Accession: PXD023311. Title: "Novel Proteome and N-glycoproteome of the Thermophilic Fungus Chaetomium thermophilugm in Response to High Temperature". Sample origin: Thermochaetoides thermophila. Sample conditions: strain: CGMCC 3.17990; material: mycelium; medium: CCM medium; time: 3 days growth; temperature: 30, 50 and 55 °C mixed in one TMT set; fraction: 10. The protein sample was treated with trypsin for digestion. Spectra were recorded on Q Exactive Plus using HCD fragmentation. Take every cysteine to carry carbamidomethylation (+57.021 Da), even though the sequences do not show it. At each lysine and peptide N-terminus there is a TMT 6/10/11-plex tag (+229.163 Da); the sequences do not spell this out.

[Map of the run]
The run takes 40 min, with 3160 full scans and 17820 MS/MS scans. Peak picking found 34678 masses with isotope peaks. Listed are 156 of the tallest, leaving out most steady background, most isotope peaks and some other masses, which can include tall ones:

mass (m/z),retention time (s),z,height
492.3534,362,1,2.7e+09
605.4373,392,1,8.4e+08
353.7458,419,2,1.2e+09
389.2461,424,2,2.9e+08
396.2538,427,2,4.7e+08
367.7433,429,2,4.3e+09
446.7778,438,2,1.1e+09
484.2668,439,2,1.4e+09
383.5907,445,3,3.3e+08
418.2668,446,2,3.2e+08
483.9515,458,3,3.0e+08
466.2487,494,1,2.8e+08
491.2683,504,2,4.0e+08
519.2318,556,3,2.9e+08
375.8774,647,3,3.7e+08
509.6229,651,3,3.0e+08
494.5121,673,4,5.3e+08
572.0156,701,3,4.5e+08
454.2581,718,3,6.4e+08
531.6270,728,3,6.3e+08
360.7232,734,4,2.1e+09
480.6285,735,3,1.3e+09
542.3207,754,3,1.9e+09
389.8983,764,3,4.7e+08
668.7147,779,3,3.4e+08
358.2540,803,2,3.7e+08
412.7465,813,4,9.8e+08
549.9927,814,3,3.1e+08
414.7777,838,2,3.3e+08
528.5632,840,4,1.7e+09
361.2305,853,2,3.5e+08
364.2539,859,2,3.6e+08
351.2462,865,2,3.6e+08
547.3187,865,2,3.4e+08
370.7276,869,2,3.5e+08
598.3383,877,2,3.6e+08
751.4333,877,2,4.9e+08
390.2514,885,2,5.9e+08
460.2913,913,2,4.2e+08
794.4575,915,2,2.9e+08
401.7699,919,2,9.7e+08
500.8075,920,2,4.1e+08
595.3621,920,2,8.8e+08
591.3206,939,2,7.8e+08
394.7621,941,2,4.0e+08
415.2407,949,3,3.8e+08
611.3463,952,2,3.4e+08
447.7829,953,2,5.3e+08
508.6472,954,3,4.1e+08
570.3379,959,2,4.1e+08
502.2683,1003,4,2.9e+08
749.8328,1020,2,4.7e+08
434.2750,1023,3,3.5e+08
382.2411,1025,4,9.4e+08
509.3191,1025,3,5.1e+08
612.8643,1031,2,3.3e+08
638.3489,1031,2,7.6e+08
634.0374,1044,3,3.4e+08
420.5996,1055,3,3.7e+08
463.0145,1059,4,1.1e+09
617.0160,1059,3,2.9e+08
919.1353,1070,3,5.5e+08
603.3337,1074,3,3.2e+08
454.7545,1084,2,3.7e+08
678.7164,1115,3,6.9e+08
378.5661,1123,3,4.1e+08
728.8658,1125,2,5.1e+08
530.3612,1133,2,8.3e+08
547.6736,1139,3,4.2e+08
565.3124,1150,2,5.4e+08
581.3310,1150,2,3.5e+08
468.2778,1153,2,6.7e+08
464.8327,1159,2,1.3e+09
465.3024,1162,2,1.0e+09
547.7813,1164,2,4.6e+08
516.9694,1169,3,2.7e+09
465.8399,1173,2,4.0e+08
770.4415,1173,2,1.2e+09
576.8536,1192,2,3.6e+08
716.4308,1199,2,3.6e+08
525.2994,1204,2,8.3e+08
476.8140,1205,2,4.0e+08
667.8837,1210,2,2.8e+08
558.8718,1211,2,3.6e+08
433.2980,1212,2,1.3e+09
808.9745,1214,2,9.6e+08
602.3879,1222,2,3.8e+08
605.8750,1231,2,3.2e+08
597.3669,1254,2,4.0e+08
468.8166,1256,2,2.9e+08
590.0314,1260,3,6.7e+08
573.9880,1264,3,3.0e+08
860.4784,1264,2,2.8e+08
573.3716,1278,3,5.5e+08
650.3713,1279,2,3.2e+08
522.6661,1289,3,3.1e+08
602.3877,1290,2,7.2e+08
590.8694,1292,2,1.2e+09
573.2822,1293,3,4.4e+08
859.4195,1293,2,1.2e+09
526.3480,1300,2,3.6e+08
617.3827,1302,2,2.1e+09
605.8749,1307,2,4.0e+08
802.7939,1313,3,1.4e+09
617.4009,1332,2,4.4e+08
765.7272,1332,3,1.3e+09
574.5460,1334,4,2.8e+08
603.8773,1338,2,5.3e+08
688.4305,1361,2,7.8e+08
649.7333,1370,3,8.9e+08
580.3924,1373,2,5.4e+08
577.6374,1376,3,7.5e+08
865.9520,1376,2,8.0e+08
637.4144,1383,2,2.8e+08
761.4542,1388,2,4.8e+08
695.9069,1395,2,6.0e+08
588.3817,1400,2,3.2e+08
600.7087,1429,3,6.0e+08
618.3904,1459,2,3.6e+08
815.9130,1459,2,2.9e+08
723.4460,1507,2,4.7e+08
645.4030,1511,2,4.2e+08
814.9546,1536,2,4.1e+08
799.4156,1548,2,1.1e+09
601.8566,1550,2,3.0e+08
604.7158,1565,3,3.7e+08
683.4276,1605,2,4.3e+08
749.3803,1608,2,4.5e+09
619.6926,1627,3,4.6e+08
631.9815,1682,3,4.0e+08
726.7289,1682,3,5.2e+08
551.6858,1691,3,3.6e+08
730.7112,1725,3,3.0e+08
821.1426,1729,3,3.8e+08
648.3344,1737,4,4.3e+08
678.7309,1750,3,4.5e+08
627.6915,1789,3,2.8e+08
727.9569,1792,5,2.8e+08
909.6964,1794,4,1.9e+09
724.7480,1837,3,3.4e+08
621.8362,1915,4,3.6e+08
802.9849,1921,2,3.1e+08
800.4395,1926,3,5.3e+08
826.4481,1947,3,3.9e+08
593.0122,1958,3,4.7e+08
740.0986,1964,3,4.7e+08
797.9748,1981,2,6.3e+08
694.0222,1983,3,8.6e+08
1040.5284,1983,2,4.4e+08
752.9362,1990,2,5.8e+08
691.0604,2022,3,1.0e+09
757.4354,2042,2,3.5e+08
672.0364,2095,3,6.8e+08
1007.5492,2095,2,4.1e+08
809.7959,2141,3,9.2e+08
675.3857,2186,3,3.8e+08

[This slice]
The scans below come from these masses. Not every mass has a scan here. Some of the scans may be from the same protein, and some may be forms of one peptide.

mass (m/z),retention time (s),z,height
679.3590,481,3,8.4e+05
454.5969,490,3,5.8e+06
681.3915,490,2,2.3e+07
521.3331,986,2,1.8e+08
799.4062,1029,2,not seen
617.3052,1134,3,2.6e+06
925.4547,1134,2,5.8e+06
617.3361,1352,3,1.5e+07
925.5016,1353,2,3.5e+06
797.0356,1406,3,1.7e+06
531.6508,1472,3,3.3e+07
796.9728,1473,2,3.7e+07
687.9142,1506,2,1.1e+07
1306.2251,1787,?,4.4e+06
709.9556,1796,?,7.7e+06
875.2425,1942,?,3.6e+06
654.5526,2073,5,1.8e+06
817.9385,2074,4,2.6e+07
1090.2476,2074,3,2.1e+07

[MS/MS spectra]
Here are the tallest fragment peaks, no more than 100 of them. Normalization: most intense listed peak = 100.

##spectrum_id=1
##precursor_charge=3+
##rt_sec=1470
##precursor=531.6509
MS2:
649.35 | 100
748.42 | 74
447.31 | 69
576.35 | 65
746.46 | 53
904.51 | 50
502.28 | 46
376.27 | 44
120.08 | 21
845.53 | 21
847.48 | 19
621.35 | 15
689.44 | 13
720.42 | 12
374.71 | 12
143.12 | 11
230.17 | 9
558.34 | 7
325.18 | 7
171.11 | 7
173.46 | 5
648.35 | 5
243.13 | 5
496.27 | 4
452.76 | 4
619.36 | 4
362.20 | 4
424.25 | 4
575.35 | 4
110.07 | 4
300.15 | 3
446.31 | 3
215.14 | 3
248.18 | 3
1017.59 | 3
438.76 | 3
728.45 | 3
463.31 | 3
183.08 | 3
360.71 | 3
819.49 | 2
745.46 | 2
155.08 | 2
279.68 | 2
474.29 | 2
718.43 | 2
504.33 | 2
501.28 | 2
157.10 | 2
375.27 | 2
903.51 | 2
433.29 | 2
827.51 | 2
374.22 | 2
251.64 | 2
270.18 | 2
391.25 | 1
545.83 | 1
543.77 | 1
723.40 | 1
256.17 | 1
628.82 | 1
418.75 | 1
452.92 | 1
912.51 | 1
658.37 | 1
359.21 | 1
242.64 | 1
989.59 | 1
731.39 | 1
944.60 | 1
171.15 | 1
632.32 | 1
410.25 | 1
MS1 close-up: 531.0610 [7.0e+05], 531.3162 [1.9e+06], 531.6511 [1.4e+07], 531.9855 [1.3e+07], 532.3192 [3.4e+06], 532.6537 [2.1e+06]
Annotated peaks: 376.27 y1 +K; 447.31 y2 +A; 576.35 y3 +E; 689.44 y4 +L; 746.46 y5 +G; 845.53 y6 +V; 944.60 y7 +V; 374.22 b2 +GS; 502.28 b3 +Q; 649.35 b4 +F; 748.42 b5 +V; 847.48 b6 +V; 904.51 b7 +G; 1017.59 b8 +L; 558.34 y3-H2O; 279.68 y3-H2O²⁺; 728.45 y5-H2O; 827.51 y6-H2O; 632.32 b4-NH3; 731.39 b5-NH3; 474.29 a3; 621.35 a4; 720.42 a5; 819.49 a6; 989.59 a8; 143.12 internal GL-CO; 157.10 internal VG; 171.11 internal GL; 215.14 internal LE-CO; 243.13 internal LE; 256.17 internal VVG; 270.18 internal VGL; 300.15 internal GLE; 120.08 immonium F; 230.17 tag ion
Putative peptide: GSQFVVGLEAK (99%)

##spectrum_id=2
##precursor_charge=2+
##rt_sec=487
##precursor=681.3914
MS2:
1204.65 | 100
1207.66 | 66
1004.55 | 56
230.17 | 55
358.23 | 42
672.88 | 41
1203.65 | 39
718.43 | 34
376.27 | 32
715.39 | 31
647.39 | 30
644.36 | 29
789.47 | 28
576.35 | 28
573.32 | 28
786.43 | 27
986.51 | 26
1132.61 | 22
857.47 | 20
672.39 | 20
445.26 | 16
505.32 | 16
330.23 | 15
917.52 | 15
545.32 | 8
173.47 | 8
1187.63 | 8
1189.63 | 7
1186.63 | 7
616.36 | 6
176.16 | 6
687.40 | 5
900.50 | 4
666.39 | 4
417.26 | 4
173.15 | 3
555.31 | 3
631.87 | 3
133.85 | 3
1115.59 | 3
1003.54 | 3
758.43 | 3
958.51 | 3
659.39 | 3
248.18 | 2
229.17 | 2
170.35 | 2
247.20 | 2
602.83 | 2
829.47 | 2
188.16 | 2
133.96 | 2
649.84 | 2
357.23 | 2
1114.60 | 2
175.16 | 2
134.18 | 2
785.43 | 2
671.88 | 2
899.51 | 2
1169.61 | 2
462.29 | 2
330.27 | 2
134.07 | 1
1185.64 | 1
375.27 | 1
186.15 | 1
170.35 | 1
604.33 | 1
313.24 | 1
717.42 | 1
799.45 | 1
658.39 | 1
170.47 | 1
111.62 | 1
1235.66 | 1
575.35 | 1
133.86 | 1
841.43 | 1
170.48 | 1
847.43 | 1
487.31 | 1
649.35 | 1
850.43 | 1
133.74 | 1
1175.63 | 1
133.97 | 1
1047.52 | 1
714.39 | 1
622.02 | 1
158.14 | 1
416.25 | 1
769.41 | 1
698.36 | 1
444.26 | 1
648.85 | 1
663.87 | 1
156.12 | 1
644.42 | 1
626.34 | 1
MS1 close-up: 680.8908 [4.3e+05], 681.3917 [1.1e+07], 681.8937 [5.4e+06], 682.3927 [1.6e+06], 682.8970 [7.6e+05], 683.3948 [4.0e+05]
Annotated peaks: 376.27 y1 +K; 505.32 y2 +E; 576.35 y3 +A; 647.39 y4 +A; 718.43 y5 +A; 789.47 y6 +A; 917.52 y7 +Q; 1004.55 y8 +S; 358.23 b1 +Q; 445.26 b2 +S; 573.32 b3 +Q; 644.36 b4 +A; 715.39 b5 +A; 786.43 b6 +A; 857.47 b7 +A; 986.51 b8 +E; 487.31 y2-H2O; 899.51 y7-H2O; 900.50 y7-NH3; 555.31 b3-H2O; 626.34 b4-H2O; 698.36 b5-NH3; 769.41 b6-NH3; 330.23 a1; 417.26 a2; 545.32 a3; 616.36 a4; 687.40 a5; 758.43 a6; 829.47 a7; 958.51 a8; 672.39 prec-H2O²⁺; 672.88 prec-NH3²⁺; 230.17 tag ion
Putative peptide: QSQAAAAEK (99%)

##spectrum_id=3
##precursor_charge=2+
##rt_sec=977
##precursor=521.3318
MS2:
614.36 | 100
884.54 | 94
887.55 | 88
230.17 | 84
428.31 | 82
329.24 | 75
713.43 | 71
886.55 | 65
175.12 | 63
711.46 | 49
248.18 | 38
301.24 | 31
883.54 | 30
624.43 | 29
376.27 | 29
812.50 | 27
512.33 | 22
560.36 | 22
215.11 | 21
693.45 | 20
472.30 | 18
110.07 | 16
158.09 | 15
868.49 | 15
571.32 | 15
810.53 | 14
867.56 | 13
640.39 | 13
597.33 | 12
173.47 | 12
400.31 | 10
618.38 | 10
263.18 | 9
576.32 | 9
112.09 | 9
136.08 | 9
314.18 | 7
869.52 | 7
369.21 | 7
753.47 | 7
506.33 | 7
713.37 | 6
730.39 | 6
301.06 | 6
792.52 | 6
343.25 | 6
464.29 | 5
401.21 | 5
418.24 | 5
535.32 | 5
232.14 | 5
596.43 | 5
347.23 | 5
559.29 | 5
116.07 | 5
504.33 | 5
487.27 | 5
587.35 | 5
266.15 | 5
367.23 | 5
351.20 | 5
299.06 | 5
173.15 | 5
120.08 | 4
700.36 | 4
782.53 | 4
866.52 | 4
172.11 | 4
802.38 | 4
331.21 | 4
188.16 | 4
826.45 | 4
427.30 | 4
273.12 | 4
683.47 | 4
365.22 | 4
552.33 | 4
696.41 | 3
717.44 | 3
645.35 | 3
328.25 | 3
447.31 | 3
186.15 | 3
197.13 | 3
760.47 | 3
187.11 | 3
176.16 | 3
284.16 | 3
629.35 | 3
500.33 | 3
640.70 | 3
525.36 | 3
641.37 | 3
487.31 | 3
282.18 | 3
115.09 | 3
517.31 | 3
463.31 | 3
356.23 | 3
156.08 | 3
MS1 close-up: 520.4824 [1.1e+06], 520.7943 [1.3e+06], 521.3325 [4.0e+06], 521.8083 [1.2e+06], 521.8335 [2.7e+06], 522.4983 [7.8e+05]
Annotated peaks: 175.12 y1 +R; 232.14 y2 +G; 331.21 y3 +V; 418.24 y4 +S; 517.31 y5 +V; 614.36 y6 +P; 713.43 y7 +V; 329.24 b1 +V; 428.31 b2 +V; 525.36 b3 +P; 624.43 b4 +V; 711.46 b5 +S; 810.53 b6 +V; 867.56 b7 +G; 158.09 y1-NH3; 215.11 y2-NH3; 314.18 y3-NH3; 401.21 y4-NH3; 597.33 y6-NH3; 696.41 y7-NH3; 693.45 b5-H2O; 792.52 b6-H2O; 301.24 a1; 400.31 a2; 596.43 a4; 683.47 a5; 782.53 a6; 512.33 prec-H2O²⁺; 187.11 internal VS; 197.13 internal VP; 266.15 internal PVS-H2O; 284.16 internal PVS; 112.09 immonium R-NH3; 230.17 tag ion
Putative peptide: VVPVSVGR (99%)

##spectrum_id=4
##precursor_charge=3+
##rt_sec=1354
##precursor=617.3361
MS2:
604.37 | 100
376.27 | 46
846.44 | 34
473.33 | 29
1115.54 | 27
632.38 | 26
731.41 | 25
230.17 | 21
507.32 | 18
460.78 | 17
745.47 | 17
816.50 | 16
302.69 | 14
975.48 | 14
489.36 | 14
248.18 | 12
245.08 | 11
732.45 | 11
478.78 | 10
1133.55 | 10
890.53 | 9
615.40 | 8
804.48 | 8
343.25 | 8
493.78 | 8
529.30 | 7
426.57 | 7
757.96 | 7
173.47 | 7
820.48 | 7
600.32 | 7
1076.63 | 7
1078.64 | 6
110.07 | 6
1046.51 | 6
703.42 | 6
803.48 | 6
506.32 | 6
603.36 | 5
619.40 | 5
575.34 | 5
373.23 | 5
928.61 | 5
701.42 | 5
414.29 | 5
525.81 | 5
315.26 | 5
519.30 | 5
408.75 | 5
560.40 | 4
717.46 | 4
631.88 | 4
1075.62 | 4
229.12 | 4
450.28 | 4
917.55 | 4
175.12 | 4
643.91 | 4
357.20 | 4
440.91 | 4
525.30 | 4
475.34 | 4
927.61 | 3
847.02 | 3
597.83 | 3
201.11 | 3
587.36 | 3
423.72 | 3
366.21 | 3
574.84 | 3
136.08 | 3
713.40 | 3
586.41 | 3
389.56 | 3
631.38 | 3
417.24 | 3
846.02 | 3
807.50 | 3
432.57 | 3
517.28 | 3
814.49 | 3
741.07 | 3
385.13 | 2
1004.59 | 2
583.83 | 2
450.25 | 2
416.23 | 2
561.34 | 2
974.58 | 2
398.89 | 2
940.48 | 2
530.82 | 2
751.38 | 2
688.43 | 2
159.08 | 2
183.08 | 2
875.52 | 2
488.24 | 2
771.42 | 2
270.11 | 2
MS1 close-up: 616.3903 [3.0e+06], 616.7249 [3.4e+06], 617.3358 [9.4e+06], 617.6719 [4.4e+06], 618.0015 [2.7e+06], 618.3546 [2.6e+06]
Annotated peaks: 376.27 y1 +K; 507.32 y2 +M; 604.37 y3 +P; 302.69 y3²⁺; 717.46 y4 +L; 804.48 y5 +S; 875.52 y6 +A; 416.23 b2 +AD; 517.28 b3 +T; 731.41 b5 +TI; 846.44 b6 +D; 975.48 b7 +E; 1046.51 b8 +A; 1133.55 b9 +S; 493.78 y7-H2O²⁺; 600.32 b4-H2O; 713.40 b5-H2O; 1115.54 b9-H2O; 159.08 internal AS; 229.12 internal ID; 245.08 internal DE; 230.17 tag ion
Putative peptide: ADTTIDEASLPMK (99%)
Probable second peptide in the scan: STTIALLER (2+), giving 175.12 y1; 519.30 b3; 632.38 b4; 703.42 b5; 816.50 b6

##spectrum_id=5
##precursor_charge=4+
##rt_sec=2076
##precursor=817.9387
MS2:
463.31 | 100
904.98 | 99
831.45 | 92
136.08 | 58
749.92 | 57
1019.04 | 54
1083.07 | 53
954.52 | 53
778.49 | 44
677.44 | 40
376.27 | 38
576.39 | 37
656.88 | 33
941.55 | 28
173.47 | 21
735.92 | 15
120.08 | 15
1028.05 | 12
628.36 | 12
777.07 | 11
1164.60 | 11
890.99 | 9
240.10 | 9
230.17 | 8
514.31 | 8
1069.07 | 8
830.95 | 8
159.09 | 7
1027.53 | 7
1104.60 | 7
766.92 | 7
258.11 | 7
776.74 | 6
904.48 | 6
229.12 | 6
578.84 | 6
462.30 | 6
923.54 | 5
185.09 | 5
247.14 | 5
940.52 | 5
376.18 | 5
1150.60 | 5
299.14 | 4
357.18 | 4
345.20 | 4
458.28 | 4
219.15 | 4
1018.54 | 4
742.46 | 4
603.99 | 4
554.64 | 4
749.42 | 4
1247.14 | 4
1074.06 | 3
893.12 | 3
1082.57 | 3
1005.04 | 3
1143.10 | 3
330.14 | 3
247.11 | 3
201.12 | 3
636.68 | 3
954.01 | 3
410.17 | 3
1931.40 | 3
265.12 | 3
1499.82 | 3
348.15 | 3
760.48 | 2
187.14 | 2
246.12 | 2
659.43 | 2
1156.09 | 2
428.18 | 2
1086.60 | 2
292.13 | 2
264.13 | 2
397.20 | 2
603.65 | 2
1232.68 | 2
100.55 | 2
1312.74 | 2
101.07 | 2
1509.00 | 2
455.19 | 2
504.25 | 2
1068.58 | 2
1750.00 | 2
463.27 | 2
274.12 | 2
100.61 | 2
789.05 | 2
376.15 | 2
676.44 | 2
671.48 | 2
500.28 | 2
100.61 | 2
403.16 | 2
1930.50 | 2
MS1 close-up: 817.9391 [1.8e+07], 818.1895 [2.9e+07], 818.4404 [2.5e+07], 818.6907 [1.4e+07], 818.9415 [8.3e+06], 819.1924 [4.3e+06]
Annotated peaks: 376.27 y1 +K; 463.31 y2 +S; 576.39 y3 +L; 677.44 y4 +T; 778.49 y5 +T; 941.55 y6 +Y; 1104.60 y7 +Y; 1232.68 y8 +Q; 345.20 b1 +D; 458.28 b2 +L; 514.31 b5²⁺ +PKD; 578.84 b6²⁺ +E; 628.36 b7²⁺ +V; 1312.74 b8 +G; 656.88 b8²⁺; 749.92 b9²⁺ +W; 831.45 b10²⁺ +Y; 904.98 b11²⁺ +F; 954.52 b12²⁺ +V; 1019.04 b13²⁺ +E; 1083.07 b14²⁺ +Q; 1164.60 b15²⁺ +Y; 659.43 y4-H2O; 760.48 y5-H2O; 923.54 y6-H2O; 1086.60 y7-H2O; 1074.06 b14-H2O²⁺; 1156.09 b15-NH3²⁺; 201.12 internal LS; 219.15 internal FV-CO; 229.12 internal EV; 240.10 internal EQ-H2O; 247.11 internal YT-H2O; 247.14 internal FV; 258.11 internal EQ; 264.13 internal QY-CO; 265.12 internal YT; 292.13 internal QY; 357.18 internal VEQ; 376.18 internal FVE; 410.17 internal YYT-H2O; 428.18 internal YYT; 455.19 internal QYY; 504.25 internal FVEQ; 101.07 immonium Q; 120.08 immonium F; 136.08 immonium Y; 159.09 immonium W; 230.17 tag ion
Putative peptide: DLPKDEVGWYFVEQYYTTLSK (99%)

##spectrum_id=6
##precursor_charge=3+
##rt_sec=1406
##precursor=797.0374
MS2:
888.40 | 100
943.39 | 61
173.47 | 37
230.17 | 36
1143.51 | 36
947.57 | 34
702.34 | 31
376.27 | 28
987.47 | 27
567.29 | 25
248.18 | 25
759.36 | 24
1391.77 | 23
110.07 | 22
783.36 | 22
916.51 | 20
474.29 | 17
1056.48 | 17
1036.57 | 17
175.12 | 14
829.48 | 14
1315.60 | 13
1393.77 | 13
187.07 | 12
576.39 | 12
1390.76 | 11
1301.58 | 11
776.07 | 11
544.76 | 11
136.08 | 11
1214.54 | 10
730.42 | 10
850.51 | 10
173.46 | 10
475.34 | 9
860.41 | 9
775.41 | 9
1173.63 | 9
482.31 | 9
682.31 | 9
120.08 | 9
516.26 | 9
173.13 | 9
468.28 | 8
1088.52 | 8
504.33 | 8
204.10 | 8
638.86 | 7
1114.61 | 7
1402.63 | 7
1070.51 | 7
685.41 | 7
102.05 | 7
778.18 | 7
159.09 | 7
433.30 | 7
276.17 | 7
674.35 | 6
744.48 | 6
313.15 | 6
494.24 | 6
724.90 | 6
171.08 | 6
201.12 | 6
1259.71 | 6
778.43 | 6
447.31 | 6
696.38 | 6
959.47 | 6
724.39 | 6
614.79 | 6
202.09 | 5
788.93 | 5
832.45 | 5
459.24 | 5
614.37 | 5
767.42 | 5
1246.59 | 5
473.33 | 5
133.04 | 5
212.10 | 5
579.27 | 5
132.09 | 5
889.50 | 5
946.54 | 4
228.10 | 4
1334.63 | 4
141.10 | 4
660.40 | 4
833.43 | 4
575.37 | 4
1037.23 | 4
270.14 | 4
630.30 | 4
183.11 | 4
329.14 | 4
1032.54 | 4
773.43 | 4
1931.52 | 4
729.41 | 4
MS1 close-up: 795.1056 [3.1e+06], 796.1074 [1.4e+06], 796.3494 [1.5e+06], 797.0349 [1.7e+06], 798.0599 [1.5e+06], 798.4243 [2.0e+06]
Annotated peaks: 175.12 y1 +R; 276.17 y2 +T; 567.29 y4 +YQ; 682.31 y5 +D; 783.36 y6 +T; 943.39 y7 +C; 1056.48 y8 +I; 1143.51 y9 +S; 1214.54 y10 +A; 1301.58 y11 +S; 1402.63 y12 +T; 459.24 b2 +ND; 516.26 b3 +G; 702.34 b4 +W; 759.36 b5 +G; 888.40 b6 +E; 987.47 b7 +V; 1088.52 b8 +T; 1246.59 b10 +SA; 1070.51 b8-H2O; 1315.60 b11-H2O; 674.35 a4; 860.41 a6; 959.47 a7; 102.05 immonium E; 133.04 immonium C(cam); 136.08 immonium Y; 159.09 immonium W; 230.17 tag ion
Putative peptide: NDGWGEVTSASICTDYQTR (99%)

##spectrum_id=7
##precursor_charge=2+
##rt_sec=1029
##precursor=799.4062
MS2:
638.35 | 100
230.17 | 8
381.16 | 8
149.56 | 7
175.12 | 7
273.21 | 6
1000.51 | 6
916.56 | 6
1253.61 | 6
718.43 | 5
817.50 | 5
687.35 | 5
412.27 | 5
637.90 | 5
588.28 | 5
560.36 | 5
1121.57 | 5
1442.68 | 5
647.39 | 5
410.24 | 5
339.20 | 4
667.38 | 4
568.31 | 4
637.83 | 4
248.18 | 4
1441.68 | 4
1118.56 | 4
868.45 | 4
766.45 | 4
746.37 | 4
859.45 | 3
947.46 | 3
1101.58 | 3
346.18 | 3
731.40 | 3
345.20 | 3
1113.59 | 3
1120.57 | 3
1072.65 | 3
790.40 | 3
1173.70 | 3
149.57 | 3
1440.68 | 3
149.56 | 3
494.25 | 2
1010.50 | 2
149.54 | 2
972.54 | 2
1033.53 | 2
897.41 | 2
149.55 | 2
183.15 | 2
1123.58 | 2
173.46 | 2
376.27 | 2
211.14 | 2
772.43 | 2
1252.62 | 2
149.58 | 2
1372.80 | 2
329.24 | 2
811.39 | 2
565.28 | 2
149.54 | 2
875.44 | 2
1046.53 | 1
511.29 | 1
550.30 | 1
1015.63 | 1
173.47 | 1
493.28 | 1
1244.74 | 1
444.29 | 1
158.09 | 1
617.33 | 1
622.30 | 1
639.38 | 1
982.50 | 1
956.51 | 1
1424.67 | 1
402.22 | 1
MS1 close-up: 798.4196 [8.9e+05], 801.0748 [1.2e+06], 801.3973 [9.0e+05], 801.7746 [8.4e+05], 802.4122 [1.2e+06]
Annotated peaks: 175.12 y1 +R; 346.18 y3 +GN; 875.44 y8; 1033.53 y10 +GT; 1253.61 y12 +GY; 345.20 b1 +D; 402.22 b2 +G; 565.28 b3 +Y; 622.30 b4 +G; 897.41 b7 +TSS; 1010.50 b8 +L; 1123.58 b9 +I; 1252.62 b10 +E; 158.09 y1-NH3; 982.50 a8; 790.40 prec-H2O²⁺; 230.17 tag ion
Putative peptide: DGYGTSSLIEGNR (90%)

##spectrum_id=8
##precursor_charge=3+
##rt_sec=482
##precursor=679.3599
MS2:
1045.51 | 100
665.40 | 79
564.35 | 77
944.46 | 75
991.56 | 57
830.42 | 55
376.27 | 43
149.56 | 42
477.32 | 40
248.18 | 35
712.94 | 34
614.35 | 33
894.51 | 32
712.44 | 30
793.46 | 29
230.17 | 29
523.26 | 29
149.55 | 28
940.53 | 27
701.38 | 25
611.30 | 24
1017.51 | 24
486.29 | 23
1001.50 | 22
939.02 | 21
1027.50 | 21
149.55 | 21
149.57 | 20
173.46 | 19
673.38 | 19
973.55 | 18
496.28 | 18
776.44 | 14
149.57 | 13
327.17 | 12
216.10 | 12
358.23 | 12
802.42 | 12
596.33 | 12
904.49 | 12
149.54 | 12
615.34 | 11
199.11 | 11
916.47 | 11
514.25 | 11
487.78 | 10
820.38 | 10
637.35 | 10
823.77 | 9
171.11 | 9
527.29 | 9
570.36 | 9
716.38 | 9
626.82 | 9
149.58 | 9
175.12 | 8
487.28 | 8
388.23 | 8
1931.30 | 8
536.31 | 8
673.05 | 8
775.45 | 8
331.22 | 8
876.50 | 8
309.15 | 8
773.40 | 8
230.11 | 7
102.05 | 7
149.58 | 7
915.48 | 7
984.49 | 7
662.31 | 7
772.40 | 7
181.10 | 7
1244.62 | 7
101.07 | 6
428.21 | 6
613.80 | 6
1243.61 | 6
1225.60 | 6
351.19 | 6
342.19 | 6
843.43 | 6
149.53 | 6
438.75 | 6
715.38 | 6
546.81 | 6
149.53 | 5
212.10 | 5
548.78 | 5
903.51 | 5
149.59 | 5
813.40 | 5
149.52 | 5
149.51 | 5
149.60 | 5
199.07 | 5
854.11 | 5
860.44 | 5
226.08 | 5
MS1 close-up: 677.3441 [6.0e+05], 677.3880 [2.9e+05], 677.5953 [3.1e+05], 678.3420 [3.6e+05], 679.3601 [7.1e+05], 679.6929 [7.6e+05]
Annotated peaks: 376.27 y1 +K; 477.32 y2 +T; 564.35 y3 +S; 665.40 y4 +T; 793.46 y5 +Q; 894.51 y6 +T; 991.56 y7 +P; 496.28 y7²⁺; 546.81 y8²⁺ +T; 358.23 b1 +Q; 486.29 b2 +Q; 614.35 b3 +Q; 701.38 b4 +S; 830.42 b5 +E; 944.46 b6 +N; 1045.51 b7 +T; 1243.61 b9 +PT; 775.45 y5-H2O; 776.44 y5-NH3; 388.23 y5-H2O²⁺; 876.50 y6-H2O; 438.75 y6-H2O²⁺; 973.55 y7-H2O; 487.28 y7-H2O²⁺; 596.33 b3-H2O; 813.40 b5-NH3; 1027.50 b7-H2O; 1225.60 b9-H2O; 673.38 a4; 802.42 a5; 916.47 a6; 1017.51 a7; 171.11 internal TP-CO; 181.10 internal TP-H2O; 199.11 internal TP; 212.10 internal TQ-H2O; 216.10 internal QS; 230.11 internal TQ; 309.15 internal PTQ-H2O; 327.17 internal PTQ; 428.21 internal TPTQ; 101.07 immonium Q; 102.05 immonium E; 230.17 tag ion; 1244.62 b9+i
Putative peptide: QQQSENTPTQTSTK (99%)

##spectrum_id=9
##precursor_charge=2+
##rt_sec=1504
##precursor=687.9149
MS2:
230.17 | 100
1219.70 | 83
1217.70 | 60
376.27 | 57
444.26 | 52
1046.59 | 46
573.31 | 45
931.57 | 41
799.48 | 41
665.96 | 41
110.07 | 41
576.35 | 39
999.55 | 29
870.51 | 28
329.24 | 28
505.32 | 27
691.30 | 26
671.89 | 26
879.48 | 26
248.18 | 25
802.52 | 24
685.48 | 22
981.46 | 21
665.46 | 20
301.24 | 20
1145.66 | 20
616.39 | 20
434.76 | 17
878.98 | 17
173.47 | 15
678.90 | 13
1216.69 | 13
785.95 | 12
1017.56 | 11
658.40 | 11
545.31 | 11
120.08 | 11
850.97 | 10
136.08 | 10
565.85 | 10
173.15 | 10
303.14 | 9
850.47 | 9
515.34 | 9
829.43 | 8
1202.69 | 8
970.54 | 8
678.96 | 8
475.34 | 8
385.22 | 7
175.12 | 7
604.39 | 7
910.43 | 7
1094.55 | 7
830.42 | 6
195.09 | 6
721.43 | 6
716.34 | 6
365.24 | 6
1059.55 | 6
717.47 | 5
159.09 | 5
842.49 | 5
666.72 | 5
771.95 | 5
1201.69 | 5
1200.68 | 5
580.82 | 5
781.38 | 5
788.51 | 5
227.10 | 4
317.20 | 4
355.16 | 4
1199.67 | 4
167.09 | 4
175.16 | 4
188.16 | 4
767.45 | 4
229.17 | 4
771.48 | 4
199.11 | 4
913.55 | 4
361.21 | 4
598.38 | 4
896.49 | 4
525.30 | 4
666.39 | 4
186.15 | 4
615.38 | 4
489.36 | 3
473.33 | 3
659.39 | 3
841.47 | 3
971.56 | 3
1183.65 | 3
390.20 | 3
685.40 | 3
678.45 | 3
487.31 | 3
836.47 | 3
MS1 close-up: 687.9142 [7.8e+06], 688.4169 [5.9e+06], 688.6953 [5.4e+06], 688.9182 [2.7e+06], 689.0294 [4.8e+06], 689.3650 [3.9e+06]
Annotated peaks: 376.27 y1 +K; 505.32 y2 +E; 576.35 y3 +A; 802.52 y5 +IL; 931.57 y6 +E; 1046.59 y7 +D; 329.24 b1 +V; 444.26 b2 +D; 573.31 b3 +E; 799.48 b5 +IL; 870.51 b6 +A; 999.55 b7 +E; 487.31 y2-H2O; 913.55 y6-H2O; 301.24 a1; 545.31 a3; 771.48 a5; 971.56 a7; 230.17 tag ion
Putative peptide: VDEILAEK (99%)

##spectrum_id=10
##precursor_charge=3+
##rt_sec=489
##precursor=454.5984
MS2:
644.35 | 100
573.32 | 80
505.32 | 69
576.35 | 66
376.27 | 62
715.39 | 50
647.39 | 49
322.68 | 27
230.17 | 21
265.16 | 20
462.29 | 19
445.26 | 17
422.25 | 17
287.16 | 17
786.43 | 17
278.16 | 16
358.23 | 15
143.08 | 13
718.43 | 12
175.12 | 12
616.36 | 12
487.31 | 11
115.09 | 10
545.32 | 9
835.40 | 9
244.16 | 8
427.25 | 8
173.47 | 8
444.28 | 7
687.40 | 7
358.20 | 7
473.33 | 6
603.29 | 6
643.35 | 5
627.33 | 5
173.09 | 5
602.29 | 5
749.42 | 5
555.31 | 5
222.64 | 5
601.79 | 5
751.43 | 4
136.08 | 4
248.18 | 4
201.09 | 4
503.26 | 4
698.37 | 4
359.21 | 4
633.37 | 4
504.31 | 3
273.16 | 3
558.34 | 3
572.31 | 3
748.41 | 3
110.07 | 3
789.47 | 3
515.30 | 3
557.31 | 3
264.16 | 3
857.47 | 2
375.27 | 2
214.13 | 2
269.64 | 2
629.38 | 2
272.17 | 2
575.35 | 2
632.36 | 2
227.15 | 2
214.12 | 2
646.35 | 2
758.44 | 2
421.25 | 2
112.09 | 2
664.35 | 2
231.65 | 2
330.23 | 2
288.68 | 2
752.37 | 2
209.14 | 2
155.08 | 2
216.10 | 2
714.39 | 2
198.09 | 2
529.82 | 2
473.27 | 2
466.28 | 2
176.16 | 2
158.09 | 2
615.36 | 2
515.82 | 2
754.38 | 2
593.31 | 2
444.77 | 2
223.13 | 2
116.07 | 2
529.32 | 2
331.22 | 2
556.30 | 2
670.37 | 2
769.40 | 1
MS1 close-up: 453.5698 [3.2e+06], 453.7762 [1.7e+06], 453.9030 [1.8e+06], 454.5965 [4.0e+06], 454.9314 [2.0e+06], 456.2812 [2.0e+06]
The same neutral mass as scan 2, at another charge and at about the same time. Recurring here: scan 2's b6, b7, y1, y2, y3, y4, y5 and y6.
Annotated peaks: 376.27 y1 +K; 505.32 y2 +E; 576.35 y3 +A; 288.68 y3²⁺; 647.39 y4 +A; 718.43 y5 +A; 789.47 y6 +A; 358.23 b1 +Q; 445.26 b2 +S; 573.32 b3 +Q; 644.35 b4 +A; 715.39 b5 +A; 786.43 b6 +A; 857.47 b7 +A; 487.31 y2-H2O; 244.16 y2-H2O²⁺; 558.34 y3-H2O; 629.38 y4-H2O; 427.25 b2-H2O; 555.31 b3-H2O; 627.33 b4-NH3; 698.37 b5-NH3; 769.40 b6-NH3; 330.23 a1; 545.32 a3; 616.36 a4; 687.40 a5; 758.44 a6; 115.09 internal AA-CO; 143.08 internal AA; 173.09 internal AE-CO; 198.09 internal SQ-H2O; 201.09 internal AE; 214.12 internal AAA; 216.10 internal SQ; 230.17 tag ion
Putative peptide: QSQAAAAEK (99%)

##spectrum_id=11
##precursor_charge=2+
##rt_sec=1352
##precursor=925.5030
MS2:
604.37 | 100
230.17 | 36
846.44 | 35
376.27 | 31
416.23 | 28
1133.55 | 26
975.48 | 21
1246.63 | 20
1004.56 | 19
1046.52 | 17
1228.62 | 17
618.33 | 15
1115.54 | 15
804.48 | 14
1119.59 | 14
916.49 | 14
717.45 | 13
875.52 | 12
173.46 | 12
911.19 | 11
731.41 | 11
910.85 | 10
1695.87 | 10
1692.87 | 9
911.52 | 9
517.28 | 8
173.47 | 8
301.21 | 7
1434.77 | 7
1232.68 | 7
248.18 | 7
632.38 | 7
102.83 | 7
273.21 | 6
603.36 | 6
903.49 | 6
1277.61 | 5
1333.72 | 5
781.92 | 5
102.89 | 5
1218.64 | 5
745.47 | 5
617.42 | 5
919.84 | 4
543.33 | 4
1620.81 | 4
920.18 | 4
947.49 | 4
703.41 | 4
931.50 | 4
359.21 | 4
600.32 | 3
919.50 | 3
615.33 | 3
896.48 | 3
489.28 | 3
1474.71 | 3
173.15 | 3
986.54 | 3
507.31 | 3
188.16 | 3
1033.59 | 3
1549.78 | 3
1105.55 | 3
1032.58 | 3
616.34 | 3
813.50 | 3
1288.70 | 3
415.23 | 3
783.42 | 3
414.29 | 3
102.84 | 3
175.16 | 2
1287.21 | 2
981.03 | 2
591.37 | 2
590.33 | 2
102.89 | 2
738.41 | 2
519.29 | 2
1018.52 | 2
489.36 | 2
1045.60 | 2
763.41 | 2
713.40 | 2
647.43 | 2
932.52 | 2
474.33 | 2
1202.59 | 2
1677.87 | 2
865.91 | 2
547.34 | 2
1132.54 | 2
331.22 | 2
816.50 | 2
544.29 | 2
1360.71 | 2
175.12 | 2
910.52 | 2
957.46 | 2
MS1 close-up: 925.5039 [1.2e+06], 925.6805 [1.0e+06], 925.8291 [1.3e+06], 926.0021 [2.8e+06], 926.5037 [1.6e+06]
The same neutral mass as scan 4, in a different charge state and at about the same time. Shared peaks include that scan's b8, b9, y1, y2, y3, y4, y5 and y6.
Annotated peaks: 376.27 y1 +K; 507.31 y2 +M; 604.37 y3 +P; 717.45 y4 +L; 804.48 y5 +S; 875.52 y6 +A; 1004.56 y7 +E; 1119.59 y8 +D; 1232.68 y9 +I; 1333.72 y10 +T; 1434.77 y11 +T; 1549.78 y12 +D; 301.21 b1 +A; 416.23 b2 +D; 517.28 b3 +T; 618.33 b4 +T; 731.41 b5 +I; 846.44 b6 +D; 975.48 b7 +E; 1046.52 b8 +A; 1133.55 b9 +S; 1246.63 b10 +L; 986.54 y7-H2O; 600.32 b4-H2O; 713.40 b5-H2O; 957.46 b7-H2O; 1115.54 b9-H2O; 1228.62 b10-H2O; 273.21 a1; 489.28 a3; 590.33 a4; 703.41 a5; 947.49 a7; 1018.52 a8; 1105.55 a9; 1218.64 a10; 916.49 prec-H2O²⁺; 230.17 tag ion
Putative peptide: ADTTIDEASLPMK (99%)

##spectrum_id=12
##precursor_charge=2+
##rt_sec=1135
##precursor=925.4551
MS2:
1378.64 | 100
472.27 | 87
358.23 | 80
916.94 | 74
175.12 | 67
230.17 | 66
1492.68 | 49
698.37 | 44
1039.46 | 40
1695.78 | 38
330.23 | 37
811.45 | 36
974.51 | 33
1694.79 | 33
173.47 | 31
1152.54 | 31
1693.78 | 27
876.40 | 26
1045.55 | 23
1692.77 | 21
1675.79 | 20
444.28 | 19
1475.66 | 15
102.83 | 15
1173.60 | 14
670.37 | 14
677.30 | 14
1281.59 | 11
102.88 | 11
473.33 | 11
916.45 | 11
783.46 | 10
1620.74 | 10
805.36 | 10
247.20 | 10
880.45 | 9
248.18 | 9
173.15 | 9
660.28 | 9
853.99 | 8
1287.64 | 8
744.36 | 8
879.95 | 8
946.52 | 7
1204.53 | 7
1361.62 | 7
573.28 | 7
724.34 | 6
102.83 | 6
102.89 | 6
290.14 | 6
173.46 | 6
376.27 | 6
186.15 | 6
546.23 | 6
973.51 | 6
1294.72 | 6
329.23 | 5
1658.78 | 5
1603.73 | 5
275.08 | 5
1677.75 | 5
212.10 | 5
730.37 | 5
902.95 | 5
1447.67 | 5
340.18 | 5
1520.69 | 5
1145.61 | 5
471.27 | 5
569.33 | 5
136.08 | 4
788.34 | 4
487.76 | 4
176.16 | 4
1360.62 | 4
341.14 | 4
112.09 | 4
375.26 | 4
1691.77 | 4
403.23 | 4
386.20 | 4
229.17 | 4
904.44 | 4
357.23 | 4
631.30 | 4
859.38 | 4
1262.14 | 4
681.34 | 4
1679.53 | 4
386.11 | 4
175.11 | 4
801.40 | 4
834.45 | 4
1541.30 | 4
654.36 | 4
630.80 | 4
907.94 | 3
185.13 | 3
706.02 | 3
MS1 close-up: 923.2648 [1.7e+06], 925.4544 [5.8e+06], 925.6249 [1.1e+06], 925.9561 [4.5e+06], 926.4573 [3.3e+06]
Annotated peaks: 175.12 y1 +R; 290.14 y2 +D; 403.23 y3 +L; 677.30 y5 +NC; 805.36 y6 +Q; 876.40 y7 +A; 1039.46 y8 +Y; 1152.54 y9 +L; 1281.59 y10 +E; 1378.64 y11 +P; 1492.68 y12 +N; 358.23 b1 +Q; 472.27 b2 +N; 569.33 b3 +P; 698.37 b4 +E; 811.45 b5 +L; 974.51 b6 +Y; 1045.55 b7 +A; 1173.60 b8 +Q; 1287.64 b9 +N; 1447.67 b10 +C; 1675.79 b12 +LD; 386.20 y3-NH3; 546.23 y4-NH3; 660.28 y5-NH3; 788.34 y6-NH3; 859.38 y7-NH3; 1360.62 y11-H2O; 1361.62 y11-NH3; 1475.66 y12-NH3; 681.34 b4-NH3; 330.23 a1; 444.28 a2; 670.37 a4; 783.46 a5; 946.52 a6; 1145.61 a8; 916.45 prec-H2O²⁺; 916.94 prec-NH3²⁺; 212.10 internal NP; 275.08 internal NC; 340.18 internal PEL; 341.14 internal NPE; 112.09 immonium R-NH3; 136.08 immonium Y; 230.17 tag ion
Putative peptide: QNPELYAQNCLDR (99%)

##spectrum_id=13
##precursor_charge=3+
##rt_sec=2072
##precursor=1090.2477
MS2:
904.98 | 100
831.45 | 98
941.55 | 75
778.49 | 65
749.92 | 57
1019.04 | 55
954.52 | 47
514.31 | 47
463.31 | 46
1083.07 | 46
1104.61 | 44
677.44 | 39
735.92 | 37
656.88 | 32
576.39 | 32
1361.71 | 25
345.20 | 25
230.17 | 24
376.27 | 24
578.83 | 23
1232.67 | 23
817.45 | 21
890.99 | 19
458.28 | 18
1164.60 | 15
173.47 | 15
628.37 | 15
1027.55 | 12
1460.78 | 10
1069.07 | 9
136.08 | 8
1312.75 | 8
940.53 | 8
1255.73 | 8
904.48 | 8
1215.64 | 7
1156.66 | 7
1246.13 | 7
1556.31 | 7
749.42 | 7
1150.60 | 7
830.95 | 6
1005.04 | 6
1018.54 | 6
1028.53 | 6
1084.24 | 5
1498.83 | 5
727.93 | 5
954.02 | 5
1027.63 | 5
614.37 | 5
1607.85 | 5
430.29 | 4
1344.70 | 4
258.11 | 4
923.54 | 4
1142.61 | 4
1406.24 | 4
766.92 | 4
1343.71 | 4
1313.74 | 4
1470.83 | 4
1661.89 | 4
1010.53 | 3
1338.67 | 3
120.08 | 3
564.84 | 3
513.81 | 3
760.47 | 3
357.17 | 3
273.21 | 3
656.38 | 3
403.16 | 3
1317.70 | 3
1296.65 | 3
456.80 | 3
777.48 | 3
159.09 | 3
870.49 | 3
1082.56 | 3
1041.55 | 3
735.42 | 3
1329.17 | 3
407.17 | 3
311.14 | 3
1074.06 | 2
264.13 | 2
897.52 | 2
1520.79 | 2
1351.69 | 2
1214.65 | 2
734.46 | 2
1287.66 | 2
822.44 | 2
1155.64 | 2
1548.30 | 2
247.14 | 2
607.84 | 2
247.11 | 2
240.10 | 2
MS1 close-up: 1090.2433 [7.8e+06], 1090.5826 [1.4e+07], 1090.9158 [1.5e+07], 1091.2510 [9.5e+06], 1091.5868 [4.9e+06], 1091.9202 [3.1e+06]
Same neutral mass as scan 5, at another charge and at about the same time. Recurring here: scan 5's y1, y2, y3, y4, y5, y6, y7 and y8.
Annotated peaks: 376.27 y1 +K; 463.31 y2 +S; 576.39 y3 +L; 677.44 y4 +T; 778.49 y5 +T; 941.55 y6 +Y; 1104.61 y7 +Y; 1232.67 y8 +Q; 1361.71 y9 +E; 1460.78 y10 +V; 1607.85 y11 +F; 1406.24 y19²⁺; 345.20 b1 +D; 458.28 b2 +L; 456.80 b4²⁺ +PK; 514.31 b5²⁺ +D; 1156.66 b6 +E; 578.83 b6²⁺; 1255.73 b7 +V; 628.37 b7²⁺; 1312.75 b8 +G; 656.88 b8²⁺; 1498.83 b9 +W; 749.92 b9²⁺; 1661.89 b10 +Y; 831.45 b10²⁺; 904.98 b11²⁺ +F; 954.52 b12²⁺ +V; 1019.04 b13²⁺ +E; 1083.07 b14²⁺ +Q; 1164.60 b15²⁺ +Y; 1246.13 b16²⁺ +Y; 1296.65 b17²⁺ +T; 760.47 y5-H2O; 923.54 y6-H2O; 1214.65 y8-H2O; 1215.64 y8-NH3; 607.84 y8-H2O²⁺; 1343.71 y9-H2O; 822.44 b10-H2O²⁺; 1010.53 b13-NH3²⁺; 1074.06 b14-H2O²⁺; 1287.66 b17-H2O²⁺; 1338.67 b18-NH3²⁺; 430.29 a2; 1470.83 a9; 1084.24 prec-H2O³⁺; 240.10 internal EQ-H2O; 247.14 internal FV; 258.11 internal EQ; 311.14 internal YF; 357.17 internal VEQ; 407.17 internal GWY; 120.08 immonium F; 136.08 immonium Y; 159.09 immonium W; 230.17 tag ion; 1344.70 y9-H2O+i
Putative peptide: DLPKDEVGWYFVEQYYTTLSK (99%)

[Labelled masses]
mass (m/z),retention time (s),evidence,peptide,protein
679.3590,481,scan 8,QQQSENTPTQTSTK,Uncharacterized protein (G0S697)
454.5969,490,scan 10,QSQAAAAEK,Uncharacterized protein (G0S697)
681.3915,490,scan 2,QSQAAAAEK,Uncharacterized protein (G0S697)
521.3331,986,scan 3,VVPVSVGR,Uncharacterized protein (G0S697)
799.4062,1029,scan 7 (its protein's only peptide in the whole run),DGYGTSSLIEGNR,Uncharacterized protein (G0SDT6) (rests on one peptide)
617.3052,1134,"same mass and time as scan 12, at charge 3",QNPELYAQNCLDR,serine--tRNA ligase (G0RYP4)
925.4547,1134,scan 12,QNPELYAQNCLDR,serine--tRNA ligase (G0RYP4)
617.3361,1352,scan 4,ADTTIDEASLPMK,serine--tRNA ligase (G0RYP4)
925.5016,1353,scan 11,ADTTIDEASLPMK,serine--tRNA ligase (G0RYP4)
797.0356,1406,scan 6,NDGWGEVTSASICTDYQTR,serine--tRNA ligase (G0RYP4)
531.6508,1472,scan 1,GSQFVVGLEAK,Uncharacterized protein (G0S697)
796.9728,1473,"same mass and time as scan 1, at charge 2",GSQFVVGLEAK,Uncharacterized protein (G0S697)
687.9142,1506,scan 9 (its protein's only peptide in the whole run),VDEILAEK,NUP120 (rests on one peptide)
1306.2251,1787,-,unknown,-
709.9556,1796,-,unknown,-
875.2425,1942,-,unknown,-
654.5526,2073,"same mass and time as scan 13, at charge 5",DLPKDEVGWYFVEQYYTTLSK,Uncharacterized protein (G0S697)
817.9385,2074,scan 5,DLPKDEVGWYFVEQYYTTLSK,Uncharacterized protein (G0S697)
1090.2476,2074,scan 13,DLPKDEVGWYFVEQYYTTLSK,Uncharacterized protein (G0S697)

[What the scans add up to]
- Scans 1, 2, 3, 5, 8, 10 and 13: 5 peptides of Uncharacterized protein (CTHT_0025970, G0S697, Chaetomium thermophilum). These scans cover residues 36-56, 68-86, 357-370 and 389-397 of its 530 residues.
- Scans 4, 6, 11 and 12: 3 peptides of serine--tRNA ligase (CTHT_0007410, G0RYP4, Chaetomium thermophilum). These scans cover residues 82-94, 342-354 and 451-469 of its 535 residues.